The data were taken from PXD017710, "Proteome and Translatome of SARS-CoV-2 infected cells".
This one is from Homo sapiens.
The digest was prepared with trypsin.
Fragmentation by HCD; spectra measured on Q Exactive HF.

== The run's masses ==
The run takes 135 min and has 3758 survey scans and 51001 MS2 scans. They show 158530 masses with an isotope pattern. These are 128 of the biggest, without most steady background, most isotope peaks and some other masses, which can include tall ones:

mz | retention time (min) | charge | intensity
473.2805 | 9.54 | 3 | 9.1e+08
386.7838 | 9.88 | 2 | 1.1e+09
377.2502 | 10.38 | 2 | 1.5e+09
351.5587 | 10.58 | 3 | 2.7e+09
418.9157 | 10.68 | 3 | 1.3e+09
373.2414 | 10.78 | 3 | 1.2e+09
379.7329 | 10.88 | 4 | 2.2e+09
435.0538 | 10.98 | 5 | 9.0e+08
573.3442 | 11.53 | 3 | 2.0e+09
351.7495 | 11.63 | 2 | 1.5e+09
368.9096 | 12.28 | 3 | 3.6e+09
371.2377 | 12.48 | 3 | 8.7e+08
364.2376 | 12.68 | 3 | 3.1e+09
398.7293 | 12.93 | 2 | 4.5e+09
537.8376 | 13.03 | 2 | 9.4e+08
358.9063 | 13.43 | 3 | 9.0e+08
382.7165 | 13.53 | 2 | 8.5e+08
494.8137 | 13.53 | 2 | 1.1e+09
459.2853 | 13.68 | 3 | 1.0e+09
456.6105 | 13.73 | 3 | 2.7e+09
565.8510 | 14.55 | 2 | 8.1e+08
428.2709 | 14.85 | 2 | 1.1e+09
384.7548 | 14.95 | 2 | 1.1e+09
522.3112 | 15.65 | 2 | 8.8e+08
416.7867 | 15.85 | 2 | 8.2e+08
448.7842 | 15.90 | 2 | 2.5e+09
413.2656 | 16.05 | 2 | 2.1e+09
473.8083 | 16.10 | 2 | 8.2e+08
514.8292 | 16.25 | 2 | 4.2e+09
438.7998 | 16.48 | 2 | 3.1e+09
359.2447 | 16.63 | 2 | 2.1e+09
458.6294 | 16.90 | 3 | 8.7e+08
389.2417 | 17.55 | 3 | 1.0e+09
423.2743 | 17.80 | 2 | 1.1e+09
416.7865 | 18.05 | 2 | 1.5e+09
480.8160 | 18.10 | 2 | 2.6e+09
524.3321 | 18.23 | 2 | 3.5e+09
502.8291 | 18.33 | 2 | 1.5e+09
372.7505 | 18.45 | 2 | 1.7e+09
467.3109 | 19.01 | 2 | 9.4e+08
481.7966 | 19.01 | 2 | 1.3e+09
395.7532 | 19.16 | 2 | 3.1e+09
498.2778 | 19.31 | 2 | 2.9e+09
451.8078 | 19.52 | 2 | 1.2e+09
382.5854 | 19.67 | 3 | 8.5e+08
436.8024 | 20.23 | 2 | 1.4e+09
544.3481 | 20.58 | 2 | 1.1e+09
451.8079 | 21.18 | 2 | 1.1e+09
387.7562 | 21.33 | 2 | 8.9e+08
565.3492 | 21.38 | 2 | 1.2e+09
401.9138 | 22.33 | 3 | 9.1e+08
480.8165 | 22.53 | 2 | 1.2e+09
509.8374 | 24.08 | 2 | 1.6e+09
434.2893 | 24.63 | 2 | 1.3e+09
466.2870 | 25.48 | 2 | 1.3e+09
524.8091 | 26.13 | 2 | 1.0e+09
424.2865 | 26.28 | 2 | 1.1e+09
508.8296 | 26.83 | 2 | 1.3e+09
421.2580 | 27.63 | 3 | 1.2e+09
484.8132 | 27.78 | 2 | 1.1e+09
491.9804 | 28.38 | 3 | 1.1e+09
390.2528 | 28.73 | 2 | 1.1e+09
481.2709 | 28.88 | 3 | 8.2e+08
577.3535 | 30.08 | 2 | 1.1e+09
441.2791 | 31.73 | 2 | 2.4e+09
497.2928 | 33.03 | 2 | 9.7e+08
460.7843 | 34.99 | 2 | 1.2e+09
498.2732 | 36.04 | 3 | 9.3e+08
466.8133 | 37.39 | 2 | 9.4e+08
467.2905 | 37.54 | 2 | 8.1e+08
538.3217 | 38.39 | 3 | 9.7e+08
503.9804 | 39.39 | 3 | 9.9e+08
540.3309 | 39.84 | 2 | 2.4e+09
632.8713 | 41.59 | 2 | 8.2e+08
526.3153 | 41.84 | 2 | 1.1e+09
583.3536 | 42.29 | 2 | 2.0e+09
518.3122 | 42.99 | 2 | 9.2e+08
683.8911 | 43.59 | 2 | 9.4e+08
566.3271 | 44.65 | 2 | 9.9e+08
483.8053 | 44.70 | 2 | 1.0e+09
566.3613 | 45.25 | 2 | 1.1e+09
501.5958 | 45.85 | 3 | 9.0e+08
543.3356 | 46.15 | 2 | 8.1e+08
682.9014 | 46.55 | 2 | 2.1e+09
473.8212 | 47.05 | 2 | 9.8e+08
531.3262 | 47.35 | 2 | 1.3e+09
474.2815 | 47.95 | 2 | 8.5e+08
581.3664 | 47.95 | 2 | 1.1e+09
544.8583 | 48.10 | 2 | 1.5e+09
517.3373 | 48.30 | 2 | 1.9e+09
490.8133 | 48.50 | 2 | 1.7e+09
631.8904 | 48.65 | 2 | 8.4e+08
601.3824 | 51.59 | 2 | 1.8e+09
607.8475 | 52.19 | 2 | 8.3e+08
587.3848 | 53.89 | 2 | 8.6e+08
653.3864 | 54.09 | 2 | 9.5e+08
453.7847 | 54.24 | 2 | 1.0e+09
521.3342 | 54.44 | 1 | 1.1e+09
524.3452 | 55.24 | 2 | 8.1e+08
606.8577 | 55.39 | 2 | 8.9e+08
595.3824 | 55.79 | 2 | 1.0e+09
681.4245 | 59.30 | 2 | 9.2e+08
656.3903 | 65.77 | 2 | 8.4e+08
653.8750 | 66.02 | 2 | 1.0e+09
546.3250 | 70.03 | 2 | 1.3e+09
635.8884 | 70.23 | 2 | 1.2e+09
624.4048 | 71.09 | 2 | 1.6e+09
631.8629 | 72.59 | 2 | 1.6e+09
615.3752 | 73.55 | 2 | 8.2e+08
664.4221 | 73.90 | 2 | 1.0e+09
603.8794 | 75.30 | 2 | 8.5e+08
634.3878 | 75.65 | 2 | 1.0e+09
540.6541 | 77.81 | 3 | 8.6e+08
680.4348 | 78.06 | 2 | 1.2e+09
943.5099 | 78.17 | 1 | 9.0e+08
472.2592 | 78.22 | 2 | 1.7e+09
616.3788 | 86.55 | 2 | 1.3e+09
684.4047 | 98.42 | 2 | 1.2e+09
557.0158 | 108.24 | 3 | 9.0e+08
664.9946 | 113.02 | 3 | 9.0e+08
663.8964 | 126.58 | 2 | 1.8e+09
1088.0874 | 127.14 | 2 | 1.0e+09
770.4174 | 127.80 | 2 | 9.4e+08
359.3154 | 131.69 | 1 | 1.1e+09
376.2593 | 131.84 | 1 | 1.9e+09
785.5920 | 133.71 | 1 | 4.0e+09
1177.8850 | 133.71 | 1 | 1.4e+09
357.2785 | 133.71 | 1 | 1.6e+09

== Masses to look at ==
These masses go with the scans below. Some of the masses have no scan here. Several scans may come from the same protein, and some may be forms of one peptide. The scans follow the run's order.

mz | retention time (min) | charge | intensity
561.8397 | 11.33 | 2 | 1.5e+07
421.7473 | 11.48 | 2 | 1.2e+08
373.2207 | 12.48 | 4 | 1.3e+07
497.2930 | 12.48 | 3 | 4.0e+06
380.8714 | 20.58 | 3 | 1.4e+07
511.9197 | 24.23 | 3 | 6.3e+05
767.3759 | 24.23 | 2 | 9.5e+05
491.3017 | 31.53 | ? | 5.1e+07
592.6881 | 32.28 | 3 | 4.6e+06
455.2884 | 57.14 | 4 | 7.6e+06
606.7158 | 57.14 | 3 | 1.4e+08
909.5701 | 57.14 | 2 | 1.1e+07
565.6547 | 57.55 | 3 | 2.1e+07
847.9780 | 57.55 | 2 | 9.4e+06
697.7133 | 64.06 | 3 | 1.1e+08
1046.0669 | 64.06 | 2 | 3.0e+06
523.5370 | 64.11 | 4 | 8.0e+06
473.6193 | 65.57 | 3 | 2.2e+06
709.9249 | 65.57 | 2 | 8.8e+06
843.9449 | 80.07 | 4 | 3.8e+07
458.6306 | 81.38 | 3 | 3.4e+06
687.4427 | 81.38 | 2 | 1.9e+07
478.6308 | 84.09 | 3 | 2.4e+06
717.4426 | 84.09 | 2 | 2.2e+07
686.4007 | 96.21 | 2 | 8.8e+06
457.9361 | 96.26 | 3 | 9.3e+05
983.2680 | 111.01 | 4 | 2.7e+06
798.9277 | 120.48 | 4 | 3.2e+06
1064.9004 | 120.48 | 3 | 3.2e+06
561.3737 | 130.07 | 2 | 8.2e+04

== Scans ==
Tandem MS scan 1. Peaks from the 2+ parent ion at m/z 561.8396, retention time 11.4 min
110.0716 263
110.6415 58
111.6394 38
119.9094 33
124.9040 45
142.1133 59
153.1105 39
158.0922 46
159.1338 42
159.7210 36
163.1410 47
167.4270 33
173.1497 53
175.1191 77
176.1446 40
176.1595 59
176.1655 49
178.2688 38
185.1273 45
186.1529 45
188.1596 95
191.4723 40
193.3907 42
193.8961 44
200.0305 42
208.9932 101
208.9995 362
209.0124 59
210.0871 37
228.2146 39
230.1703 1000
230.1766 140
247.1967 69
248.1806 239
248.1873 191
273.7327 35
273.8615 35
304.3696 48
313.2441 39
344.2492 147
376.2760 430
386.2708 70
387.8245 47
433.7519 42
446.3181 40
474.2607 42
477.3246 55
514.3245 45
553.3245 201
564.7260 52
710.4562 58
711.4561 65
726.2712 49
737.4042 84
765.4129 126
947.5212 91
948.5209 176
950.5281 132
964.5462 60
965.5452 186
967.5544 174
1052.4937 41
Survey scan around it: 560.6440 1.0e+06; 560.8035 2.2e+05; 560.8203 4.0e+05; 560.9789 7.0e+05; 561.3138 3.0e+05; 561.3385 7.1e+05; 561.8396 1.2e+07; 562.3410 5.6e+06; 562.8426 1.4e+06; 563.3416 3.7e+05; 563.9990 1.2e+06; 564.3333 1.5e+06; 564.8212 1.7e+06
Peaks accounted for: -
Sequences that fit: unidentified

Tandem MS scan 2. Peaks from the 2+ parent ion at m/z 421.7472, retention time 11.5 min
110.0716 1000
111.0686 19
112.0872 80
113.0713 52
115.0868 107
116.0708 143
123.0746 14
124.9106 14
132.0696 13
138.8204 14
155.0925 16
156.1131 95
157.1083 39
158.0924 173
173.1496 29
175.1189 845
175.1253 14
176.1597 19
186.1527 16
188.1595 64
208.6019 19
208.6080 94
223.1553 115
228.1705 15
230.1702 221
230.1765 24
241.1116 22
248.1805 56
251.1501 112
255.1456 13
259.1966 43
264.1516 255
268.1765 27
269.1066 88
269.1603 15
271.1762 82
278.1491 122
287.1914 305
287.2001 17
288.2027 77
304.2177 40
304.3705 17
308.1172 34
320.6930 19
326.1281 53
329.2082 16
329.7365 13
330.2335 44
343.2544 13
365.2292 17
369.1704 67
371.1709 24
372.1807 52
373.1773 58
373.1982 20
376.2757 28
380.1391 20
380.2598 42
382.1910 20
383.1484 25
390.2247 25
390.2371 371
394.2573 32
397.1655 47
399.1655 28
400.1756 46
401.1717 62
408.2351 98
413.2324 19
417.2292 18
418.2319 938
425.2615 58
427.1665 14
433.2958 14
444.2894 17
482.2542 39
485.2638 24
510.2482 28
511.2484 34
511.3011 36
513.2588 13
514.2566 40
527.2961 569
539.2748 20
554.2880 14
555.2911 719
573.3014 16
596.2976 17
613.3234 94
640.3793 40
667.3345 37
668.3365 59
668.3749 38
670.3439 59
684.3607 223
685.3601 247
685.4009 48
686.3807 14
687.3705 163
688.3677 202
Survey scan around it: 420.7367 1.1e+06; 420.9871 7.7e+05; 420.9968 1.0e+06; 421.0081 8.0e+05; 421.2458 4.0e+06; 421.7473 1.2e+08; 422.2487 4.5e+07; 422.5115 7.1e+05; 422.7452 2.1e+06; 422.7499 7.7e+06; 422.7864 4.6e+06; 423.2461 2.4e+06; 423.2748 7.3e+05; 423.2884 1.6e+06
Peaks accounted for: -
Sequences that fit: unassigned

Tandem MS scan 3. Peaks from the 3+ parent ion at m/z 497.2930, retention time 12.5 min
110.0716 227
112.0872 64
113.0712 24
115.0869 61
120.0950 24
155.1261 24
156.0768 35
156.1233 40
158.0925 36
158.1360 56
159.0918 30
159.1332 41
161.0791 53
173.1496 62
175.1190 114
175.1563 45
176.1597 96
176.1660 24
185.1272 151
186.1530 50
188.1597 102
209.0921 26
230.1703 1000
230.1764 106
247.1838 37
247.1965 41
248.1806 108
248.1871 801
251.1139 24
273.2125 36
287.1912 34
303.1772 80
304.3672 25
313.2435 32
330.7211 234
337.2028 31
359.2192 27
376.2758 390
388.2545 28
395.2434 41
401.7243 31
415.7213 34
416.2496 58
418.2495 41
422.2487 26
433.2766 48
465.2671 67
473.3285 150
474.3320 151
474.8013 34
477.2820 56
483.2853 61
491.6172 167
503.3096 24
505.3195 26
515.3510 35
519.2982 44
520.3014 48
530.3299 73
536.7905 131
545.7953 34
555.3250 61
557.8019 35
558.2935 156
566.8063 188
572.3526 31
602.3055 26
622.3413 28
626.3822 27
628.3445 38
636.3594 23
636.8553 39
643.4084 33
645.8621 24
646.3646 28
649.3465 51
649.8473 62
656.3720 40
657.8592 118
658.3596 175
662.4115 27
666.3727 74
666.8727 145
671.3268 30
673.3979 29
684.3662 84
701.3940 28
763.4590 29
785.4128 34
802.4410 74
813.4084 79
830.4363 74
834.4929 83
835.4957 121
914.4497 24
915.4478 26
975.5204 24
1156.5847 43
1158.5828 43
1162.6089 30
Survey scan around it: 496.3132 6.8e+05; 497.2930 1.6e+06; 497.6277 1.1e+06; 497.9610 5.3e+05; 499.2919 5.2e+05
Peaks accounted for: 376.2758 -> y1, 330.7211 -> y3²⁺, 395.2434 -> y4²⁺, 416.2496 -> b1, 572.3526 -> b2, 701.3940 -> b3, 830.4363 -> b4, 415.7213 -> b4²⁺, 557.8019 -> b6²⁺, 515.3510 -> y2-NH3, 643.4084 -> y3-NH3, 555.3250 -> b2-NH3, 684.3662 -> b3-NH3, 813.4084 -> b4-NH3, 388.2545 -> a1, 673.3979 -> a3, 802.4410 -> a4, 491.6172 -> prec-NH3³⁺, 112.0872 -> imm. R-NH3, 159.0918 -> imm. W, 230.1703 -> tag ion
Sequences that fit:
#1 [+229.1629]-WREEQRK[+229.1629], fairly high

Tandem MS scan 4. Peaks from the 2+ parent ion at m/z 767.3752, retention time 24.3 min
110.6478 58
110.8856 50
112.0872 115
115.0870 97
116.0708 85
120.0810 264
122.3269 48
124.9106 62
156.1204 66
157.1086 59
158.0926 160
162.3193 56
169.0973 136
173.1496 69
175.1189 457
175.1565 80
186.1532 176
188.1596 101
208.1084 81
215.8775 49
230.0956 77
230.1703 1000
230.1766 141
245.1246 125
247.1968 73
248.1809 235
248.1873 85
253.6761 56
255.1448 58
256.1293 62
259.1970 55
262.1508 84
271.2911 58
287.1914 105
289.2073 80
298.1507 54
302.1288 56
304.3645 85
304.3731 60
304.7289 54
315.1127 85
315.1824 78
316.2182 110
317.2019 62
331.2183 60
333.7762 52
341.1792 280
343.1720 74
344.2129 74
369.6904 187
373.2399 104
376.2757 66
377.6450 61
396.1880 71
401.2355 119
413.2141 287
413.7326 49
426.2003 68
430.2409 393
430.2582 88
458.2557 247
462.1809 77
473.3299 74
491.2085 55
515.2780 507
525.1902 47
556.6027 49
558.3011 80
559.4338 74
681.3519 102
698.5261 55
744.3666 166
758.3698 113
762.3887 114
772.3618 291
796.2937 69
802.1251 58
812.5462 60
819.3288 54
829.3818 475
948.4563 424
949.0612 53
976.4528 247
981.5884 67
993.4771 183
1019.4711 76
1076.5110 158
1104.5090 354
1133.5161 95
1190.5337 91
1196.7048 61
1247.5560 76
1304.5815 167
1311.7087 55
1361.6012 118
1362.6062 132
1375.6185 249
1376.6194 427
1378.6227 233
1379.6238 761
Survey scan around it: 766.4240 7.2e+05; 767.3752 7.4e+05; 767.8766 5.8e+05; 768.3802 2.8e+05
Peaks accounted for: 175.1189 -> y1, 262.1508 -> y2, 430.2409 -> y4, 558.3011 -> y5, 762.3887 -> y7, 1019.4711 -> y9, 1133.5161 -> y11, 1190.5337 -> y12, 1247.5560 -> y13, 287.1914 -> b1, 344.2129 -> b2, 401.2355 -> b3, 458.2557 -> b4, 515.2780 -> b5, 772.3618 -> b7, 829.3818 -> b8, 976.4528 -> b9, 1104.5090 -> b10, 157.1086 -> y1-H2O, 158.0926 -> y1-NH3, 245.1246 -> y2-NH3, 413.2141 -> y4-NH3, 259.1970 -> a1, 316.2182 -> a2, 373.2399 -> a3, 430.2582 -> a4, 744.3666 -> a7, 948.4563 -> a9, 1076.5110 -> a10, 758.3698 -> prec-H2O²⁺, 256.1293 -> int PAS, 315.1127 -> int GPC[+57.0215], 462.1809 -> int PC[+57.0215]GF, 112.0872 -> imm. R-NH3, 120.0810 -> imm. F, 230.1703 -> tag ion
Sequences that fit:
#1 [+229.1629]-GGGGGPC[+57.0215]GFQPASR, high

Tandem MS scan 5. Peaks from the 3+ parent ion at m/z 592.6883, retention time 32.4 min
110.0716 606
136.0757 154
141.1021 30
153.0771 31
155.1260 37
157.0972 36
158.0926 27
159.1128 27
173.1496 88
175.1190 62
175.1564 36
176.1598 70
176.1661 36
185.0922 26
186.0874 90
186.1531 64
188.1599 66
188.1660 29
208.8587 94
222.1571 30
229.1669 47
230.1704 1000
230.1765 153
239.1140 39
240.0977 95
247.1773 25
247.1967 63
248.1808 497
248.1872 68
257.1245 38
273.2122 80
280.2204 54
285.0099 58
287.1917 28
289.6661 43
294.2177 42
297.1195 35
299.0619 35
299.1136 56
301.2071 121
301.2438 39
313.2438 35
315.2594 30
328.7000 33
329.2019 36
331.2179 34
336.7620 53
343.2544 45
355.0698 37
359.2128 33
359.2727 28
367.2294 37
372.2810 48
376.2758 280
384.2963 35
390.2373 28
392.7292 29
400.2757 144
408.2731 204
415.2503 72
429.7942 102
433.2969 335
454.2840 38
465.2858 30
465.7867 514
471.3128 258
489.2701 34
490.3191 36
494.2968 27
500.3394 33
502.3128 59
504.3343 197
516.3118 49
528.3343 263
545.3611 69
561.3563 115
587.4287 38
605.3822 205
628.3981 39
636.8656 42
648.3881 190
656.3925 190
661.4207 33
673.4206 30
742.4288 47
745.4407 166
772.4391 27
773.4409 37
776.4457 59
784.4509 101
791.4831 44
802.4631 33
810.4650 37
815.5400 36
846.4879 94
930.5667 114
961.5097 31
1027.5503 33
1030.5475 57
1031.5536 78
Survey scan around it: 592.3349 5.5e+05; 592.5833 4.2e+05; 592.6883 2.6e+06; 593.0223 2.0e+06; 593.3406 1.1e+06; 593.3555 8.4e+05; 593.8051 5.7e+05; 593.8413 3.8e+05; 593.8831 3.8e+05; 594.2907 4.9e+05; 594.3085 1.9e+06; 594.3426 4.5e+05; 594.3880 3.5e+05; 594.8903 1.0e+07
Peaks accounted for: 376.2758 -> y1, 433.2969 -> y2, 504.3343 -> y3, 561.3563 -> y4, 648.3881 -> y5, 745.4407 -> y6, 846.4879 -> y7, 961.5097 -> y8, 587.4287 -> b1, 294.2177 -> b1²⁺, 815.5400 -> b3, 408.2731 -> b3²⁺, 930.5667 -> b4, 465.7867 -> b4²⁺, 516.3118 -> b5²⁺, 636.8656 -> b8²⁺, 186.0874 -> int GAG, 230.1704 -> tag ion
Sequences that fit:
#1 [+229.1629]-K[+229.1629]LDDTPSGAGK[+229.1629], high

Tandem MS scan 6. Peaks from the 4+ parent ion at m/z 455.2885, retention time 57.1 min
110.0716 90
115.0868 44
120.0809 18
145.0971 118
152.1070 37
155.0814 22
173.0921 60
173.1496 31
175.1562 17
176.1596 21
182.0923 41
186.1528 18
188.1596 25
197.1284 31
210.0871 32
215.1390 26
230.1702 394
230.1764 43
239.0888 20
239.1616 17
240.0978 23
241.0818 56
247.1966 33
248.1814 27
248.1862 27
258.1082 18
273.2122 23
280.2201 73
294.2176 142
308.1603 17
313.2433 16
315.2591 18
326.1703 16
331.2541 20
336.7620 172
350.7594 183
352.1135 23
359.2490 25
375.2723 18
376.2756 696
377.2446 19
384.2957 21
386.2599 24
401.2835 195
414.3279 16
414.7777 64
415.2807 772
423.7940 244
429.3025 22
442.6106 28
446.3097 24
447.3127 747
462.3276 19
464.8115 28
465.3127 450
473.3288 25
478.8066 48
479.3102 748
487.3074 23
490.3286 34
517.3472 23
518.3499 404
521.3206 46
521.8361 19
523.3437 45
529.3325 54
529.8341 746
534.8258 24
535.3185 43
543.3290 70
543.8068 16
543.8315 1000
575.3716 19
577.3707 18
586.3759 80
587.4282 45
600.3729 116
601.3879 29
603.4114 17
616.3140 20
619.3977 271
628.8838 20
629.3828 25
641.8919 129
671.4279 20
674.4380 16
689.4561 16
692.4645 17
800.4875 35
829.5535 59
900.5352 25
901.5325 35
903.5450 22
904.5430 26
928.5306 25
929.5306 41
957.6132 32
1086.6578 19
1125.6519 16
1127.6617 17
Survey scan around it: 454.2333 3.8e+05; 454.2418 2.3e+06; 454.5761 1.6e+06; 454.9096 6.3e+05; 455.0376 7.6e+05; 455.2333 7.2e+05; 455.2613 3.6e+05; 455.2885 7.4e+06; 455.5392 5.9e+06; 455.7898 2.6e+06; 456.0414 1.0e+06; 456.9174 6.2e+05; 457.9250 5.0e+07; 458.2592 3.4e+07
Peaks accounted for: 376.2756 -> y1, 447.3127 -> y2, 518.3499 -> y3, 619.3977 -> y4, 587.4282 -> b1, 294.2176 -> b1²⁺, 350.7594 -> b2²⁺, 829.5535 -> b3, 415.2807 -> b3²⁺, 957.6132 -> b4, 479.3102 -> b4²⁺, 1086.6578 -> b5, 543.8315 -> b5²⁺, 600.3729 -> b6²⁺, 359.2490 -> y1-NH3, 429.3025 -> y2-H2O, 601.3879 -> y4-H2O, 534.8258 -> b5-H2O²⁺, 535.3185 -> b5-NH3²⁺, 641.8919 -> b7-H2O²⁺, 145.0971 -> int TA-CO, 155.0814 -> int TA-H2O, 173.0921 -> int TA, 197.1284 -> int LT-H2O, 215.1390 -> int LT, 240.0978 -> int EQ-H2O, 258.1082 -> int EQ, 230.1702 -> tag ion
Sequences that fit:
#1 [+229.1629]-K[+229.1629]IEQELTAAK[+229.1629], high

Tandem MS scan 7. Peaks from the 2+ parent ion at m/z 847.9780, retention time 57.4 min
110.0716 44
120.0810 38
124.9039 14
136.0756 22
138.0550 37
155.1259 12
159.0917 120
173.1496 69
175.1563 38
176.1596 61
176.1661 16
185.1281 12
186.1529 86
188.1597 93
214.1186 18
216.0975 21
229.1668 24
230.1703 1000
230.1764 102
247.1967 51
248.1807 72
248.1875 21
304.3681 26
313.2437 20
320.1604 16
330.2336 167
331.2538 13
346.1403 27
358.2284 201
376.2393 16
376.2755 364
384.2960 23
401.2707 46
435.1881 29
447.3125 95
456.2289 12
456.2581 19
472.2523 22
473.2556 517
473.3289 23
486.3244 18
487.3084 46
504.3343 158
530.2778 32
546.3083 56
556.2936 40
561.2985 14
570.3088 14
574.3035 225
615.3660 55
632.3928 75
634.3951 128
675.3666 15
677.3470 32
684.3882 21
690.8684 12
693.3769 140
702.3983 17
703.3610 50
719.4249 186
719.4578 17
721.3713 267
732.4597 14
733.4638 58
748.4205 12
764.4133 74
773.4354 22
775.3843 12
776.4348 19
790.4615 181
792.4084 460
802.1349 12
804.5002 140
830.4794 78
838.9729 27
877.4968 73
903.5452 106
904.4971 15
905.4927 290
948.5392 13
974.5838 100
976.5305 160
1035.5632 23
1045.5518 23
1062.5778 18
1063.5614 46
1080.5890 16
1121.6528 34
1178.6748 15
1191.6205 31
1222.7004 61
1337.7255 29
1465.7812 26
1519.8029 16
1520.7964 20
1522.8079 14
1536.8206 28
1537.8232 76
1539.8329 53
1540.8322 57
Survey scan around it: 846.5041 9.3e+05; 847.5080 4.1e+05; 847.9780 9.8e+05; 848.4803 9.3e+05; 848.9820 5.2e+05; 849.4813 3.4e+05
Peaks accounted for: 376.2755 -> y1, 504.3343 -> y2, 632.3928 -> y3, 719.4249 -> y4, 790.4615 -> y5, 903.5452 -> y6, 974.5838 -> y7, 1121.6528 -> y8, 1222.7004 -> y9, 1337.7255 -> y10, 358.2284 -> b1, 473.2556 -> b2, 574.3035 -> b3, 721.3713 -> b4, 792.4084 -> b5, 905.4927 -> b6, 976.5305 -> b7, 1063.5614 -> b8, 1191.6205 -> b9, 486.3244 -> y2-H2O, 487.3084 -> y2-NH3, 615.3660 -> y3-NH3, 702.3983 -> y4-NH3, 773.4354 -> y5-NH3, 456.2289 -> b2-NH3, 556.2936 -> b3-H2O, 703.3610 -> b4-H2O, 775.3843 -> b5-NH3, 1045.5518 -> b8-H2O, 330.2336 -> a1, 546.3083 -> a3, 693.3769 -> a4, 764.4133 -> a5, 877.4968 -> a6, 948.5392 -> a7, 1035.5632 -> a8, 838.9729 -> prec-H2O²⁺, 185.1281 -> int AL, 216.0975 -> int SQ, 320.1604 -> int TFA, 435.1881 -> int DTFA, 120.0810 -> imm. F, 230.1703 -> tag ion
Sequences that fit:
#1 [+229.1629]-QDTFALASQQK[+229.1629], high

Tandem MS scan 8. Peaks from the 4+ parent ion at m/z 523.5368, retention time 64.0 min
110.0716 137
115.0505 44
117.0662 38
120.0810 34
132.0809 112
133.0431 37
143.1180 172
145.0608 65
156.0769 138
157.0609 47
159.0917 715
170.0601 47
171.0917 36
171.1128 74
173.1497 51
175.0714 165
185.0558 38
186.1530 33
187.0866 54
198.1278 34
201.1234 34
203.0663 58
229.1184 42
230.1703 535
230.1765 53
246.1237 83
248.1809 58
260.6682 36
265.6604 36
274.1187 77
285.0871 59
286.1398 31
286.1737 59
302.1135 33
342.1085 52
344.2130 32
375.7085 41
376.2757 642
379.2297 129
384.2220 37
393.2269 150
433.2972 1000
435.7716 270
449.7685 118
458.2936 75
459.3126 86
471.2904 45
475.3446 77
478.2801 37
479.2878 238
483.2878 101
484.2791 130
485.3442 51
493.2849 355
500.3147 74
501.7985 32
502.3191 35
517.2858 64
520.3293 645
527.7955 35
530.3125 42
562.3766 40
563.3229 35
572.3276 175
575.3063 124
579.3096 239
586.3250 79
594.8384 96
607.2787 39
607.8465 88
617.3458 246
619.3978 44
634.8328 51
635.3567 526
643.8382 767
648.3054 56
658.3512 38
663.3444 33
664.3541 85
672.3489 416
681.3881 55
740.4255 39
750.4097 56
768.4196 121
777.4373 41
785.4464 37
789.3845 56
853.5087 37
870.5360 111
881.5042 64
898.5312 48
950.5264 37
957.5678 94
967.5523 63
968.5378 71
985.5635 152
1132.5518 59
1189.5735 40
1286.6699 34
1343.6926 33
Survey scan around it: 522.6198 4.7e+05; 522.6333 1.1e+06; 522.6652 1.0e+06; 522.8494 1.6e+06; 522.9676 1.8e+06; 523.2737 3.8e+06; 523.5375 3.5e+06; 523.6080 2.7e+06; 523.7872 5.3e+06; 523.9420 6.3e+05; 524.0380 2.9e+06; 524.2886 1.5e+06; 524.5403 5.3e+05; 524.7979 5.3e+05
Peaks accounted for: 376.2757 -> y1, 433.2972 -> y2, 520.3293 -> y3, 260.6682 -> y3²⁺, 635.3567 -> y4, 344.2130 -> b1, 500.3147 -> b2, 785.4464 -> b5, 393.2269 -> b5²⁺, 898.5312 -> b6, 449.7685 -> b6²⁺, 985.5635 -> b7, 493.2849 -> b7²⁺, 586.3250 -> b8²⁺, 1286.6699 -> b9, 643.8382 -> b9²⁺, 1343.6926 -> b10, 672.3489 -> b10²⁺, 502.3191 -> y3-H2O, 617.3458 -> y4-H2O, 483.2878 -> b2-NH3, 681.3881 -> b4-NH3, 768.4196 -> b5-NH3, 384.2220 -> b5-H2O²⁺, 881.5042 -> b6-NH3, 967.5523 -> b7-H2O, 968.5378 -> b7-NH3, 484.2791 -> b7-H2O²⁺, 634.8328 -> b9-H2O²⁺, 663.3444 -> b10-H2O²⁺, 870.5360 -> a6, 957.5678 -> a7, 117.0662 -> int SG-CO, 143.1180 -> int GL-CO, 145.0608 -> int SG, 171.1128 -> int GL, 175.0714 -> int DS-CO, 185.0558 -> int DS-H2O, 201.1234 -> int SI, 203.0663 -> int DS, 229.1184 -> int LD, 246.1237 -> int SW-CO, 274.1187 -> int SW, 286.1398 -> int PTS, 302.1135 -> int WD, 159.0917 -> imm. W, 230.1703 -> tag ion
Sequences that fit:
#1 [+229.1629]-NRPTSISWDGLDSGK[+229.1629], high

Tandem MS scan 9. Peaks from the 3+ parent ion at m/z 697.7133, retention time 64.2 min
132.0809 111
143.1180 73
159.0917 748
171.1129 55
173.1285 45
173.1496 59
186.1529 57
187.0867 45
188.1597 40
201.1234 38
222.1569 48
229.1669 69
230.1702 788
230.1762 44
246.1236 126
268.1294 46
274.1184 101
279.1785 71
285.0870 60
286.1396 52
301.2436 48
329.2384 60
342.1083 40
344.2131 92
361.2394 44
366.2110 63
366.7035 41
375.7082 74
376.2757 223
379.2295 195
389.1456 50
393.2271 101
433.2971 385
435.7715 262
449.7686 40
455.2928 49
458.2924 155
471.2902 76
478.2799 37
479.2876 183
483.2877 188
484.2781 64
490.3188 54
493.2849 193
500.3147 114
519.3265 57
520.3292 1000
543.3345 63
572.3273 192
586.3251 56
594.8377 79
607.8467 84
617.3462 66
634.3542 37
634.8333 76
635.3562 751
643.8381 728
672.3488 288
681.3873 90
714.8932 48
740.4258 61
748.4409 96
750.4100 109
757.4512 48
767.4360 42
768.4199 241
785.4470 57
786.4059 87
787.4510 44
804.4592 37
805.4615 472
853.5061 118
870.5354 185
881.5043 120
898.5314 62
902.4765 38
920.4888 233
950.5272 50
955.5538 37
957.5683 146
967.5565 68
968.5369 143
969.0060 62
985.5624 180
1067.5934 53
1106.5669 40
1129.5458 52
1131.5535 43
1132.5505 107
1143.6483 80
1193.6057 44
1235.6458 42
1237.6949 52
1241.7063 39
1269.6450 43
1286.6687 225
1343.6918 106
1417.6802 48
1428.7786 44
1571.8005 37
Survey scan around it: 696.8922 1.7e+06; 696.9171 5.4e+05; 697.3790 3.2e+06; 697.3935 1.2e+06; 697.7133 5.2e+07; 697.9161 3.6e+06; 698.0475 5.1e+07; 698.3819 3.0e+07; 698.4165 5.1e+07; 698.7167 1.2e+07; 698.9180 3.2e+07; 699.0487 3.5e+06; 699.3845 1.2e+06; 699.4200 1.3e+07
The same neutral mass as scan 8, in a different charge state and at about the same time. The peaks in common include that scan's b9, b9²⁺, b10, b10²⁺, y1, y2, y3 and y4.
Peaks accounted for: 376.2757 -> y1, 433.2971 -> y2, 520.3292 -> y3, 635.3562 -> y4, 748.4409 -> y5, 805.4615 -> y6, 920.4888 -> y7, 1106.5669 -> y8, 1193.6057 -> y9, 344.2131 -> b1, 500.3147 -> b2, 785.4470 -> b5, 393.2271 -> b5²⁺, 898.5314 -> b6, 449.7686 -> b6²⁺, 985.5624 -> b7, 493.2849 -> b7²⁺, 586.3251 -> b8²⁺, 1286.6687 -> b9, 643.8381 -> b9²⁺, 1343.6918 -> b10, 672.3488 -> b10²⁺, 1571.8005 -> b12, 786.4059 -> b12²⁺, 617.3462 -> y4-H2O, 366.2110 -> y5-NH3²⁺, 787.4510 -> y6-H2O, 902.4765 -> y7-H2O, 483.2877 -> b2-NH3, 681.3873 -> b4-NH3, 767.4360 -> b5-H2O, 768.4199 -> b5-NH3, 881.5043 -> b6-NH3, 967.5565 -> b7-H2O, 968.5369 -> b7-NH3, 484.2781 -> b7-H2O²⁺, 1269.6450 -> b9-NH3, 634.8333 -> b9-H2O²⁺, 757.4512 -> a5, 870.5354 -> a6, 957.5683 -> a7, 143.1180 -> int GL-CO, 171.1129 -> int GL, 173.1285 -> int SI-CO, 201.1234 -> int SI, 246.1236 -> int SW-CO, 268.1294 -> int PTS-H2O, 274.1184 -> int SW, 286.1396 -> int PTS, 389.1456 -> int SWD, 159.0917 -> imm. W, 230.1702 -> tag ion
Sequences that fit:
#1 [+229.1629]-NRPTSISWDGLDSGK[+229.1629], high

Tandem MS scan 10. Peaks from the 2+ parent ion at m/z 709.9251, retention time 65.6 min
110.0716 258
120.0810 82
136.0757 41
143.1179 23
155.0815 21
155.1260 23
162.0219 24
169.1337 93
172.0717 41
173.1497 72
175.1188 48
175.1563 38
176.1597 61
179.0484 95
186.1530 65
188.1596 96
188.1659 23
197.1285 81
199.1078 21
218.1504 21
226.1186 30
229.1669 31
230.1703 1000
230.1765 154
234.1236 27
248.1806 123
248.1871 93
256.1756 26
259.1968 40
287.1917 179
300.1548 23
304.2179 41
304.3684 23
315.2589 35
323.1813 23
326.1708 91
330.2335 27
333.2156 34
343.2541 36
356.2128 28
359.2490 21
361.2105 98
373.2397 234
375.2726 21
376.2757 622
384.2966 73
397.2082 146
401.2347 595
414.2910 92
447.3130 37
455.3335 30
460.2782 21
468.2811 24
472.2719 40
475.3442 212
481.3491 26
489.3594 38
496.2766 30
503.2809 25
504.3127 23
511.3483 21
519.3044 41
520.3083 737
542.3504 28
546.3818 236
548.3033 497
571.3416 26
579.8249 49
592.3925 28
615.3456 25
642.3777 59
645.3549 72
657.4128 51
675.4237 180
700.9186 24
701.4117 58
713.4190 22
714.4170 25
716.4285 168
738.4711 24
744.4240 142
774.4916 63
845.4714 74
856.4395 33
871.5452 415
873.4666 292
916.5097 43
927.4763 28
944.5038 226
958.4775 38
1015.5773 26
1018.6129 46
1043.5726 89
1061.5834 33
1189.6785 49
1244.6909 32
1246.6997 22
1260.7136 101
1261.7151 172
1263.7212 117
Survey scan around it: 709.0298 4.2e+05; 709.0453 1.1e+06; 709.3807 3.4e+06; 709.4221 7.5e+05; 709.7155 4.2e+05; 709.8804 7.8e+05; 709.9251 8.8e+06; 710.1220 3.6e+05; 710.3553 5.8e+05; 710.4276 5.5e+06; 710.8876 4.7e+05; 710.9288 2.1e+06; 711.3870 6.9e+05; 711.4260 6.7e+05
Peaks accounted for: 376.2757 -> y1, 475.3442 -> y2, 546.3818 -> y3, 675.4237 -> y4, 774.4916 -> y5, 871.5452 -> y6, 1018.6129 -> y7, 287.1917 -> b1, 401.2347 -> b2, 548.3033 -> b3, 645.3549 -> b4, 744.4240 -> b5, 873.4666 -> b6, 944.5038 -> b7, 1043.5726 -> b8, 359.2490 -> y1-NH3, 657.4128 -> y4-H2O, 856.4395 -> b6-NH3, 927.4763 -> b7-NH3, 259.1968 -> a1, 373.2397 -> a2, 520.3083 -> a3, 716.4285 -> a5, 845.4714 -> a6, 916.5097 -> a7, 1015.5773 -> a8, 700.9186 -> prec-H2O²⁺, 701.4117 -> prec-NH3²⁺, 169.1337 -> int PV-CO, 197.1285 -> int PV, 300.1548 -> int VEA, 326.1708 -> int PVE, 397.2082 -> int PVEA, 496.2766 -> int PVEAV, 120.0810 -> imm. F, 230.1703 -> tag ion
Sequences that fit:
#1 [+229.1629]-GNFPVEAVK[+229.1629], high

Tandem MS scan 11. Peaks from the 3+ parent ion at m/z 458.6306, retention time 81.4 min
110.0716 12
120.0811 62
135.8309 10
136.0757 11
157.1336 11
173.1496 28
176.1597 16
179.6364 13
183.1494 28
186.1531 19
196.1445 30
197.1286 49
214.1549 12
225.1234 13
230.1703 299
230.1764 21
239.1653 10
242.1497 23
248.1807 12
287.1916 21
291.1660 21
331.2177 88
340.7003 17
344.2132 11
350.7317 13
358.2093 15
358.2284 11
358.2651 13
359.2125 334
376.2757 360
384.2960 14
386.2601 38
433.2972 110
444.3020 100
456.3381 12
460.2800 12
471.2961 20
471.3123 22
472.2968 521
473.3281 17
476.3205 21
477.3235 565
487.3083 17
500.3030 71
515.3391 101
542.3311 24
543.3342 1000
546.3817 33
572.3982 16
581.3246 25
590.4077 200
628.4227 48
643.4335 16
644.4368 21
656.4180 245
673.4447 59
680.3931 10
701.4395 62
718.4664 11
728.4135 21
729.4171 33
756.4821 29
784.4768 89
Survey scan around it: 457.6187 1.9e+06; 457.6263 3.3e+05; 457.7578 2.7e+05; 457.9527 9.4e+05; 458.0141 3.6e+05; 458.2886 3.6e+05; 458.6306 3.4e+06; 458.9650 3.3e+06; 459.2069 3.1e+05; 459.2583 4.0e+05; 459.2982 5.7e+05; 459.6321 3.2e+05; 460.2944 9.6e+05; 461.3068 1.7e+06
Peaks accounted for: 376.2757 -> y1, 477.3235 -> y2, 239.1653 -> y2²⁺, 590.4077 -> y3, 718.4664 -> y4, 359.2125 -> b1, 472.2968 -> b2, 543.3342 -> b3, 656.4180 -> b4, 784.4768 -> b5, 358.2651 -> y1-H2O, 572.3982 -> y3-H2O, 287.1916 -> y3-NH3²⁺, 701.4395 -> y4-NH3, 350.7317 -> y4-H2O²⁺, 331.2177 -> a1, 444.3020 -> a2, 515.3391 -> a3, 628.4227 -> a4, 756.4821 -> a5, 214.1549 -> int LQ-CO, 242.1497 -> int LQ, 230.1703 -> tag ion
Sequences that fit:
#1 [+229.1629]-ELALQITK[+229.1629], high
Probable second peptide in the scan: [+229.1629]-GVNLDPLGK[+229.1629]/3 at m/z 457.62, with 386.2601 -> b2, 433.2972 -> y2, 500.3030 -> b3, 546.3817 -> y3, 643.4335 -> y4, 728.4135 -> b5

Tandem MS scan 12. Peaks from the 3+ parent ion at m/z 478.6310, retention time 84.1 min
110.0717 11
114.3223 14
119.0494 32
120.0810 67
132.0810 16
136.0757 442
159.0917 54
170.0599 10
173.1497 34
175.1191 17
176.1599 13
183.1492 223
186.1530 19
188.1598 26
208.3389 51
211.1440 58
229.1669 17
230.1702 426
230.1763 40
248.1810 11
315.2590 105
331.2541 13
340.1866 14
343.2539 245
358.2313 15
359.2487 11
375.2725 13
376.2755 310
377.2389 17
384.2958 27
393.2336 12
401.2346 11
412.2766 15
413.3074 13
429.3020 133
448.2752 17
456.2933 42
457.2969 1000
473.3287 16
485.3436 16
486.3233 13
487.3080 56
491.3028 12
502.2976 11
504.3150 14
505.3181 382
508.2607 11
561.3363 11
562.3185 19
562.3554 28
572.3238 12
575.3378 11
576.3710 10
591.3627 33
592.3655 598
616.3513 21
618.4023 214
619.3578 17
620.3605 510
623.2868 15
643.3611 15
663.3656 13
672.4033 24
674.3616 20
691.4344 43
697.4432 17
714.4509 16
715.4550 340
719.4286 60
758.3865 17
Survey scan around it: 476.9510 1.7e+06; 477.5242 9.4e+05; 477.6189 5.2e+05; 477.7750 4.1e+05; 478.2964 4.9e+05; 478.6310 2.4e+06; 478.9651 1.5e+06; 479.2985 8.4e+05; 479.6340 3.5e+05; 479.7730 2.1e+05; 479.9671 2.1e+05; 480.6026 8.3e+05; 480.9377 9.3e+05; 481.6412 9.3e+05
Peaks accounted for: 376.2755 -> y1, 505.3181 -> y2, 618.4023 -> y3, 715.4550 -> y4, 358.2313 -> y4²⁺, 343.2539 -> b1, 457.2969 -> b2, 620.3605 -> b3, 719.4286 -> b4, 359.2487 -> y1-NH3, 487.3080 -> y2-H2O, 697.4432 -> y4-H2O, 315.2590 -> a1, 429.3020 -> a2, 592.3655 -> a3, 691.4344 -> a4, 183.1492 -> int PL-CO, 211.1440 -> int PL, 340.1866 -> int PLE, 136.0757 -> imm. Y, 230.1702 -> tag ion
Sequences that fit:
#1 [+229.1629]-LNYVPLEK[+229.1629], high

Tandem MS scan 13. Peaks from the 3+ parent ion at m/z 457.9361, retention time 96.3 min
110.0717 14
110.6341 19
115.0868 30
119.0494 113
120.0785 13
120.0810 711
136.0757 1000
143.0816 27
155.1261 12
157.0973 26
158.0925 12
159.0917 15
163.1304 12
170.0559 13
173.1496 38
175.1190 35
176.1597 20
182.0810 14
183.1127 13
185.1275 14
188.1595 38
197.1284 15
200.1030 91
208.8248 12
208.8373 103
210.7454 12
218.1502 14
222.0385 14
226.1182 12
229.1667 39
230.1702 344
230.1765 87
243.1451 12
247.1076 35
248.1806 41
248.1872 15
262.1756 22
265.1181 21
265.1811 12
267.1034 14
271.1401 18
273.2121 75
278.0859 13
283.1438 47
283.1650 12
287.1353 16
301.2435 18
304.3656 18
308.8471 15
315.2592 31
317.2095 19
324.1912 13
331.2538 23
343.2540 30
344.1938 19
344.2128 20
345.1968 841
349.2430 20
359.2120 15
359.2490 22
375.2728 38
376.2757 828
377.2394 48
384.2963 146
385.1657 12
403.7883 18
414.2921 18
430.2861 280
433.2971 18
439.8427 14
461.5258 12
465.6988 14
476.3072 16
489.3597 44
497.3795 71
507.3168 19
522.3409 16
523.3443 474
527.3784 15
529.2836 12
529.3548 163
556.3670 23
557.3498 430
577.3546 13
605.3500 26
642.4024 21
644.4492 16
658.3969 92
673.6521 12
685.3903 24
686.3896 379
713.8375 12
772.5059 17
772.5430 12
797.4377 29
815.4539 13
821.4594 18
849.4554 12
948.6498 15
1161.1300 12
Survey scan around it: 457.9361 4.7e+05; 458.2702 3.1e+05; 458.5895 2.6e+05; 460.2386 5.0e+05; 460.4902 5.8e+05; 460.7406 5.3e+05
Peaks accounted for: 376.2757 -> y1, 523.3443 -> y2, 262.1756 -> y2²⁺, 815.4539 -> y4, 345.1968 -> b1, 557.3498 -> b3, 686.3896 -> b4, 849.4554 -> b5, 359.2490 -> y1-NH3, 797.4377 -> y4-H2O, 430.2861 -> a2, 529.3548 -> a3, 658.3969 -> a4, 821.4594 -> a5, 120.0810 -> imm. F, 136.0757 -> imm. Y, 230.1702 -> tag ion
Sequences that fit:
#1 [+229.1629]-DLVEYFK[+229.1629], fairly high

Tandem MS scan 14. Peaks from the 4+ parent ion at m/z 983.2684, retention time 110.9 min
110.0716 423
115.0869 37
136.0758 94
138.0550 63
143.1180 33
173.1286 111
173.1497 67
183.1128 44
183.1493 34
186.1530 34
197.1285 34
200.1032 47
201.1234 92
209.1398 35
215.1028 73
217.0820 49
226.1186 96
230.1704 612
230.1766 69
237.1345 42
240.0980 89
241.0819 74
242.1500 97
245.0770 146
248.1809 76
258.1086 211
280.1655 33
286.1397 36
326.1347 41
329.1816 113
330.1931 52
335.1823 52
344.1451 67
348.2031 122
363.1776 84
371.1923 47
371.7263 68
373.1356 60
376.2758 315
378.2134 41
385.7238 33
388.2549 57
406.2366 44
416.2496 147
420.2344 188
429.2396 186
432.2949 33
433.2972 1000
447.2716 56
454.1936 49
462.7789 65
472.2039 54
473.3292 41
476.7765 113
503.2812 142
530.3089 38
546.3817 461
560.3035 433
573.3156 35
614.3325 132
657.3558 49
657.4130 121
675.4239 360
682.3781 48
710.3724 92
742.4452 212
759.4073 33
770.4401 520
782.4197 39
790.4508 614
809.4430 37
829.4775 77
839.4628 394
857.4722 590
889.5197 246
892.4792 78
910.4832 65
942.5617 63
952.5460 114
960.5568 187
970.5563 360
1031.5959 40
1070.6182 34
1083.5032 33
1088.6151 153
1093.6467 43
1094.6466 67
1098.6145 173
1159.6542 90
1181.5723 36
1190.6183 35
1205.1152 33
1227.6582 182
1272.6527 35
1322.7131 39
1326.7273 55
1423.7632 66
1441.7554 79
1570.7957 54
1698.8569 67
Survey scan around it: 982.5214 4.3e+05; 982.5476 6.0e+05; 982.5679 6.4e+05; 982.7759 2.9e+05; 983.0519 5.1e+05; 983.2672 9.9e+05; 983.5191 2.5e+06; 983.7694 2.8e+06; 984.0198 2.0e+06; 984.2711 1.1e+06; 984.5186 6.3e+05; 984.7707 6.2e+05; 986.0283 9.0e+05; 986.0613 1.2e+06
Peaks accounted for: 376.2758 -> y1, 433.2972 -> y2, 546.3817 -> y3, 675.4239 -> y4, 790.4508 -> y5, 889.5197 -> y6, 960.5568 -> y7, 1031.5959 -> y8, 1088.6151 -> y9, 1159.6542 -> y10, 1322.7131 -> y11, 1423.7632 -> y12, 416.2496 -> b1, 503.2812 -> b2, 560.3035 -> b3, 657.3558 -> b4, 770.4401 -> b5, 857.4722 -> b6, 970.5563 -> b7, 1098.6145 -> b8, 1227.6582 -> b9, 1326.7273 -> b10, 1441.7554 -> b11, 1570.7957 -> b12, 1698.8569 -> b13, 657.4130 -> y4-H2O, 839.4628 -> b6-H2O, 952.5460 -> b7-H2O, 388.2549 -> a1, 742.4452 -> a5, 829.4775 -> a6, 942.5617 -> a7, 1070.6182 -> a8, 173.1286 -> int LS-CO, 183.1128 -> int LS-H2O, 200.1032 -> int AGA, 201.1234 -> int LS, 209.1398 -> int HV-CO, 215.1028 -> int VD, 217.0820 -> int DE-CO, 226.1186 -> int QP, 237.1345 -> int HV, 240.0980 -> int QE-H2O, 242.1500 -> int LQ, 245.0770 -> int DE, 258.1086 -> int QE, 286.1397 -> int AVD, 326.1347 -> int EVD-H2O, 329.1816 -> int SLQ, 344.1451 -> int EVD, 348.2031 -> int HPL, 363.1776 -> int PQH, 371.1923 -> int LQE, 373.1356 -> int DEQ, 447.2716 -> int PLHV, 472.2039 -> int QEVD, 573.3156 -> int PQHPL, 710.3724 -> int PQHPLH, 110.0716 -> imm. H, 136.0758 -> imm. Y, 230.1704 -> tag ion
Sequences that fit:
#1 [+229.1629]-WSGPLSLQEVDEQPQHPLHVTYAGAAVDELGK[+229.1629], high

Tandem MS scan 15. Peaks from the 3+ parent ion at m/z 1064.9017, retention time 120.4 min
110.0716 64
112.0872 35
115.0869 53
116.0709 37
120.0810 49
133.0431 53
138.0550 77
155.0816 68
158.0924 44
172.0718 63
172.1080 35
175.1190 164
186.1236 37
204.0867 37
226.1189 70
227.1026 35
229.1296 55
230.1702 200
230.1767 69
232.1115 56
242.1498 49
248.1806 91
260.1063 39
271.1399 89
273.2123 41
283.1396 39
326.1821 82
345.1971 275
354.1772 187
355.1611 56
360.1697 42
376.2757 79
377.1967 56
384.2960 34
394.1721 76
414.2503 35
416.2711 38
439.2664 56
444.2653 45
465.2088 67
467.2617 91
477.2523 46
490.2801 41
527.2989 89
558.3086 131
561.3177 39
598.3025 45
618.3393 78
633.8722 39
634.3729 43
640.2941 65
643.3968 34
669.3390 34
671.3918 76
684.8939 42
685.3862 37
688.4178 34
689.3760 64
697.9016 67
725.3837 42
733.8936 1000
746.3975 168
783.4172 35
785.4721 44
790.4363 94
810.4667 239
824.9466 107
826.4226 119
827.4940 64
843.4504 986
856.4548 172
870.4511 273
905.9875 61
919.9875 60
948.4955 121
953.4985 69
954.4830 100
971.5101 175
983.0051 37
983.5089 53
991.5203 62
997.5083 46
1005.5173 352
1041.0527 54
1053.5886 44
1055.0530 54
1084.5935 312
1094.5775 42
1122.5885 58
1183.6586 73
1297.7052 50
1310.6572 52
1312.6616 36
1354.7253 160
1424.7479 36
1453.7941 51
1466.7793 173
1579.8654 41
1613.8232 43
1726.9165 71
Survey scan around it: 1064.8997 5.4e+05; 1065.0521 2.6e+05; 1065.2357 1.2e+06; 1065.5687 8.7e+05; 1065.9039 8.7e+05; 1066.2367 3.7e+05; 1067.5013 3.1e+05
Peaks accounted for: 175.1190 -> y1, 377.1967 -> y3, 490.2801 -> y4, 561.3177 -> y5, 618.3393 -> y6, 689.3760 -> y7, 746.3975 -> y8, 843.4504 -> y9, 971.5101 -> y10, 1084.5935 -> y11, 1183.6586 -> y12, 1297.7052 -> y13, 1354.7253 -> y14, 1453.7941 -> y15, 1613.8232 -> y16, 1726.9165 -> y17, 1424.7479 -> y27²⁺, 345.1971 -> b1, 444.2653 -> b2, 558.3086 -> b3, 671.3918 -> b4, 827.4940 -> b5, 414.2503 -> b5²⁺, 1053.5886 -> b7, 527.2989 -> b7²⁺, 1466.7793 -> b11, 733.8936 -> b11²⁺, 1579.8654 -> b12, 790.4363 -> b12²⁺, 870.4511 -> b13²⁺, 919.9875 -> b14²⁺, 948.4955 -> b15²⁺, 1005.5173 -> b16²⁺, 1055.0530 -> b17²⁺, 158.0924 -> y1-NH3, 229.1296 -> y2-NH3, 360.1697 -> y3-NH3, 826.4226 -> y9-NH3, 954.4830 -> y10-NH3, 810.4667 -> b5-NH3, 725.3837 -> b11-NH3²⁺, 416.2711 -> a2, 643.3968 -> a4, 155.0816 -> int PG, 172.0718 -> int GN, 226.1189 -> int QP, 227.1026 -> int PE, 232.1115 -> int C[+57.0215]V-CO, 242.1498 -> int QL, 260.1063 -> int C[+57.0215]V, 271.1399 -> int VGN, 283.1396 -> int QPG, 354.1772 -> int QPGA, 355.1611 -> int PEQ, 467.2617 -> int PGAGAI, 640.2941 -> int PEQLGD, 112.0872 -> imm. R-NH3, 133.0431 -> imm. C(cam), 230.1702 -> tag ion
Sequences that fit:
#1 [+229.1629]-DVNLRPEQLGDIC[+57.0215]VGNVLQPGAGAIMAR, high

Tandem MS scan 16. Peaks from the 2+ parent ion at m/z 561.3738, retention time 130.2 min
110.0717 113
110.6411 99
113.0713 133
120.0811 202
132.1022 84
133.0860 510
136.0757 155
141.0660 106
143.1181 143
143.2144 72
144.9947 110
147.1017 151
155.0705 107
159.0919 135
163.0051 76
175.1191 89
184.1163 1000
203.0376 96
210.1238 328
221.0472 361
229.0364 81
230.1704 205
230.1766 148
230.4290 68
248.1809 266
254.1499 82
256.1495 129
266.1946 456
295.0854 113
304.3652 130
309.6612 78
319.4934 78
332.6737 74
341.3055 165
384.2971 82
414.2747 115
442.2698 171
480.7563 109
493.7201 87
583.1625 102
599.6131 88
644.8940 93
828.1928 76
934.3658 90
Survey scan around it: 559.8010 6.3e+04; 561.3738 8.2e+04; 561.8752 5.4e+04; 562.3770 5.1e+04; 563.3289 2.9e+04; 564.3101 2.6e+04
Peaks accounted for: -
Sequences that fit: no reliable match

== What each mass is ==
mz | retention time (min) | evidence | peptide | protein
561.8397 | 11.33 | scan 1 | unknown | -
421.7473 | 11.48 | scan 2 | unknown | -
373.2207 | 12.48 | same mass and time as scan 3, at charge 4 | [+229.1629]-WREEQRK[+229.1629] | DDX46 (or a close relative)
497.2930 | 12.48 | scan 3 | [+229.1629]-WREEQRK[+229.1629] | DDX46 (or a close relative)
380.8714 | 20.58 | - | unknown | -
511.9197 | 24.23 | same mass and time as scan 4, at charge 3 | [+229.1629]-GGGGGPC[+57.0215]GFQPASR | PURB
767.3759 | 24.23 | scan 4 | [+229.1629]-GGGGGPC[+57.0215]GFQPASR | PURB
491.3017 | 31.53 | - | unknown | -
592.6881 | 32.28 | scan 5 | [+229.1629]-K[+229.1629]LDDTPSGAGK[+229.1629] | CBX8
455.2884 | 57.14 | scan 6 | [+229.1629]-K[+229.1629]IEQELTAAK[+229.1629] | CHMP4B
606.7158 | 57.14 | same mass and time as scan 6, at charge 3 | [+229.1629]-K[+229.1629]IEQELTAAK[+229.1629] | CHMP4B
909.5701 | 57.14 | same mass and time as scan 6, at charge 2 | [+229.1629]-K[+229.1629]IEQELTAAK[+229.1629] | CHMP4B
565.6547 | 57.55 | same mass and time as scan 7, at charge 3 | [+229.1629]-QDTFALASQQK[+229.1629] | ACAA1
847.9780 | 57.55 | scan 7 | [+229.1629]-QDTFALASQQK[+229.1629] | ACAA1
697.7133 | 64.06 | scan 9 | [+229.1629]-NRPTSISWDGLDSGK[+229.1629] | PEBP1
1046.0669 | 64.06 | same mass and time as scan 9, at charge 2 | [+229.1629]-NRPTSISWDGLDSGK[+229.1629] | PEBP1
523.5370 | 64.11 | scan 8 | [+229.1629]-NRPTSISWDGLDSGK[+229.1629] | PEBP1
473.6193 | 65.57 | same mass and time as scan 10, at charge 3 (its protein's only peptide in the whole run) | [+229.1629]-GNFPVEAVK[+229.1629] | PKLR (rests on one peptide)
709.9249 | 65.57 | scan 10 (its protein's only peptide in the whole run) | [+229.1629]-GNFPVEAVK[+229.1629] | PKLR (rests on one peptide)
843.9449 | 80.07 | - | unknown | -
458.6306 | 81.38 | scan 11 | [+229.1629]-ELALQITK[+229.1629] | DDX46
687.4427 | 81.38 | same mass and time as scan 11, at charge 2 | [+229.1629]-ELALQITK[+229.1629] | DDX46
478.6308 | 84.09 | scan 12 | [+229.1629]-LNYVPLEK[+229.1629] | DDX46
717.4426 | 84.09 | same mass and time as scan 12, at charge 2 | [+229.1629]-LNYVPLEK[+229.1629] | DDX46
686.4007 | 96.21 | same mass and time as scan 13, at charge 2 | [+229.1629]-DLVEYFK[+229.1629] | ATL2
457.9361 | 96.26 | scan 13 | [+229.1629]-DLVEYFK[+229.1629] | ATL2
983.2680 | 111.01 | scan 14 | [+229.1629]-WSGPLSLQEVDEQPQHPLHVTYAGAAVDELGK[+229.1629] | PEBP1
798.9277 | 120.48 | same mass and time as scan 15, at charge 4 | [+229.1629]-DVNLRPEQLGDIC[+57.0215]VGNVLQPGAGAIMAR | ACAA1
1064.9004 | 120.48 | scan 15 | [+229.1629]-DVNLRPEQLGDIC[+57.0215]VGNVLQPGAGAIMAR | ACAA1
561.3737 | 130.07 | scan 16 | unknown | -

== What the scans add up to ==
- Scans 3, 11 and 12: 3 peptides of Probable ATP-dependent RNA helicase DDX46 (DDX46, Q7L014). These scans cover residues 170-176, 456-463 and 908-915 of its 1031 residues. 1 of the peptides could also come from a close relative.
- Scans 7 and 15: 2 peptides of 3-ketoacyl-CoA thiolase, peroxisomal (ACAA1, P09110). These scans cover residues 75-102 and 199-209 of its 424 residues.
- Scans 8, 9 and 14: 2 peptides of Phosphatidylethanolamine-binding protein 1 (PEBP1, P30086). These scans cover residues 8-39 and 48-62 of its 187 residues.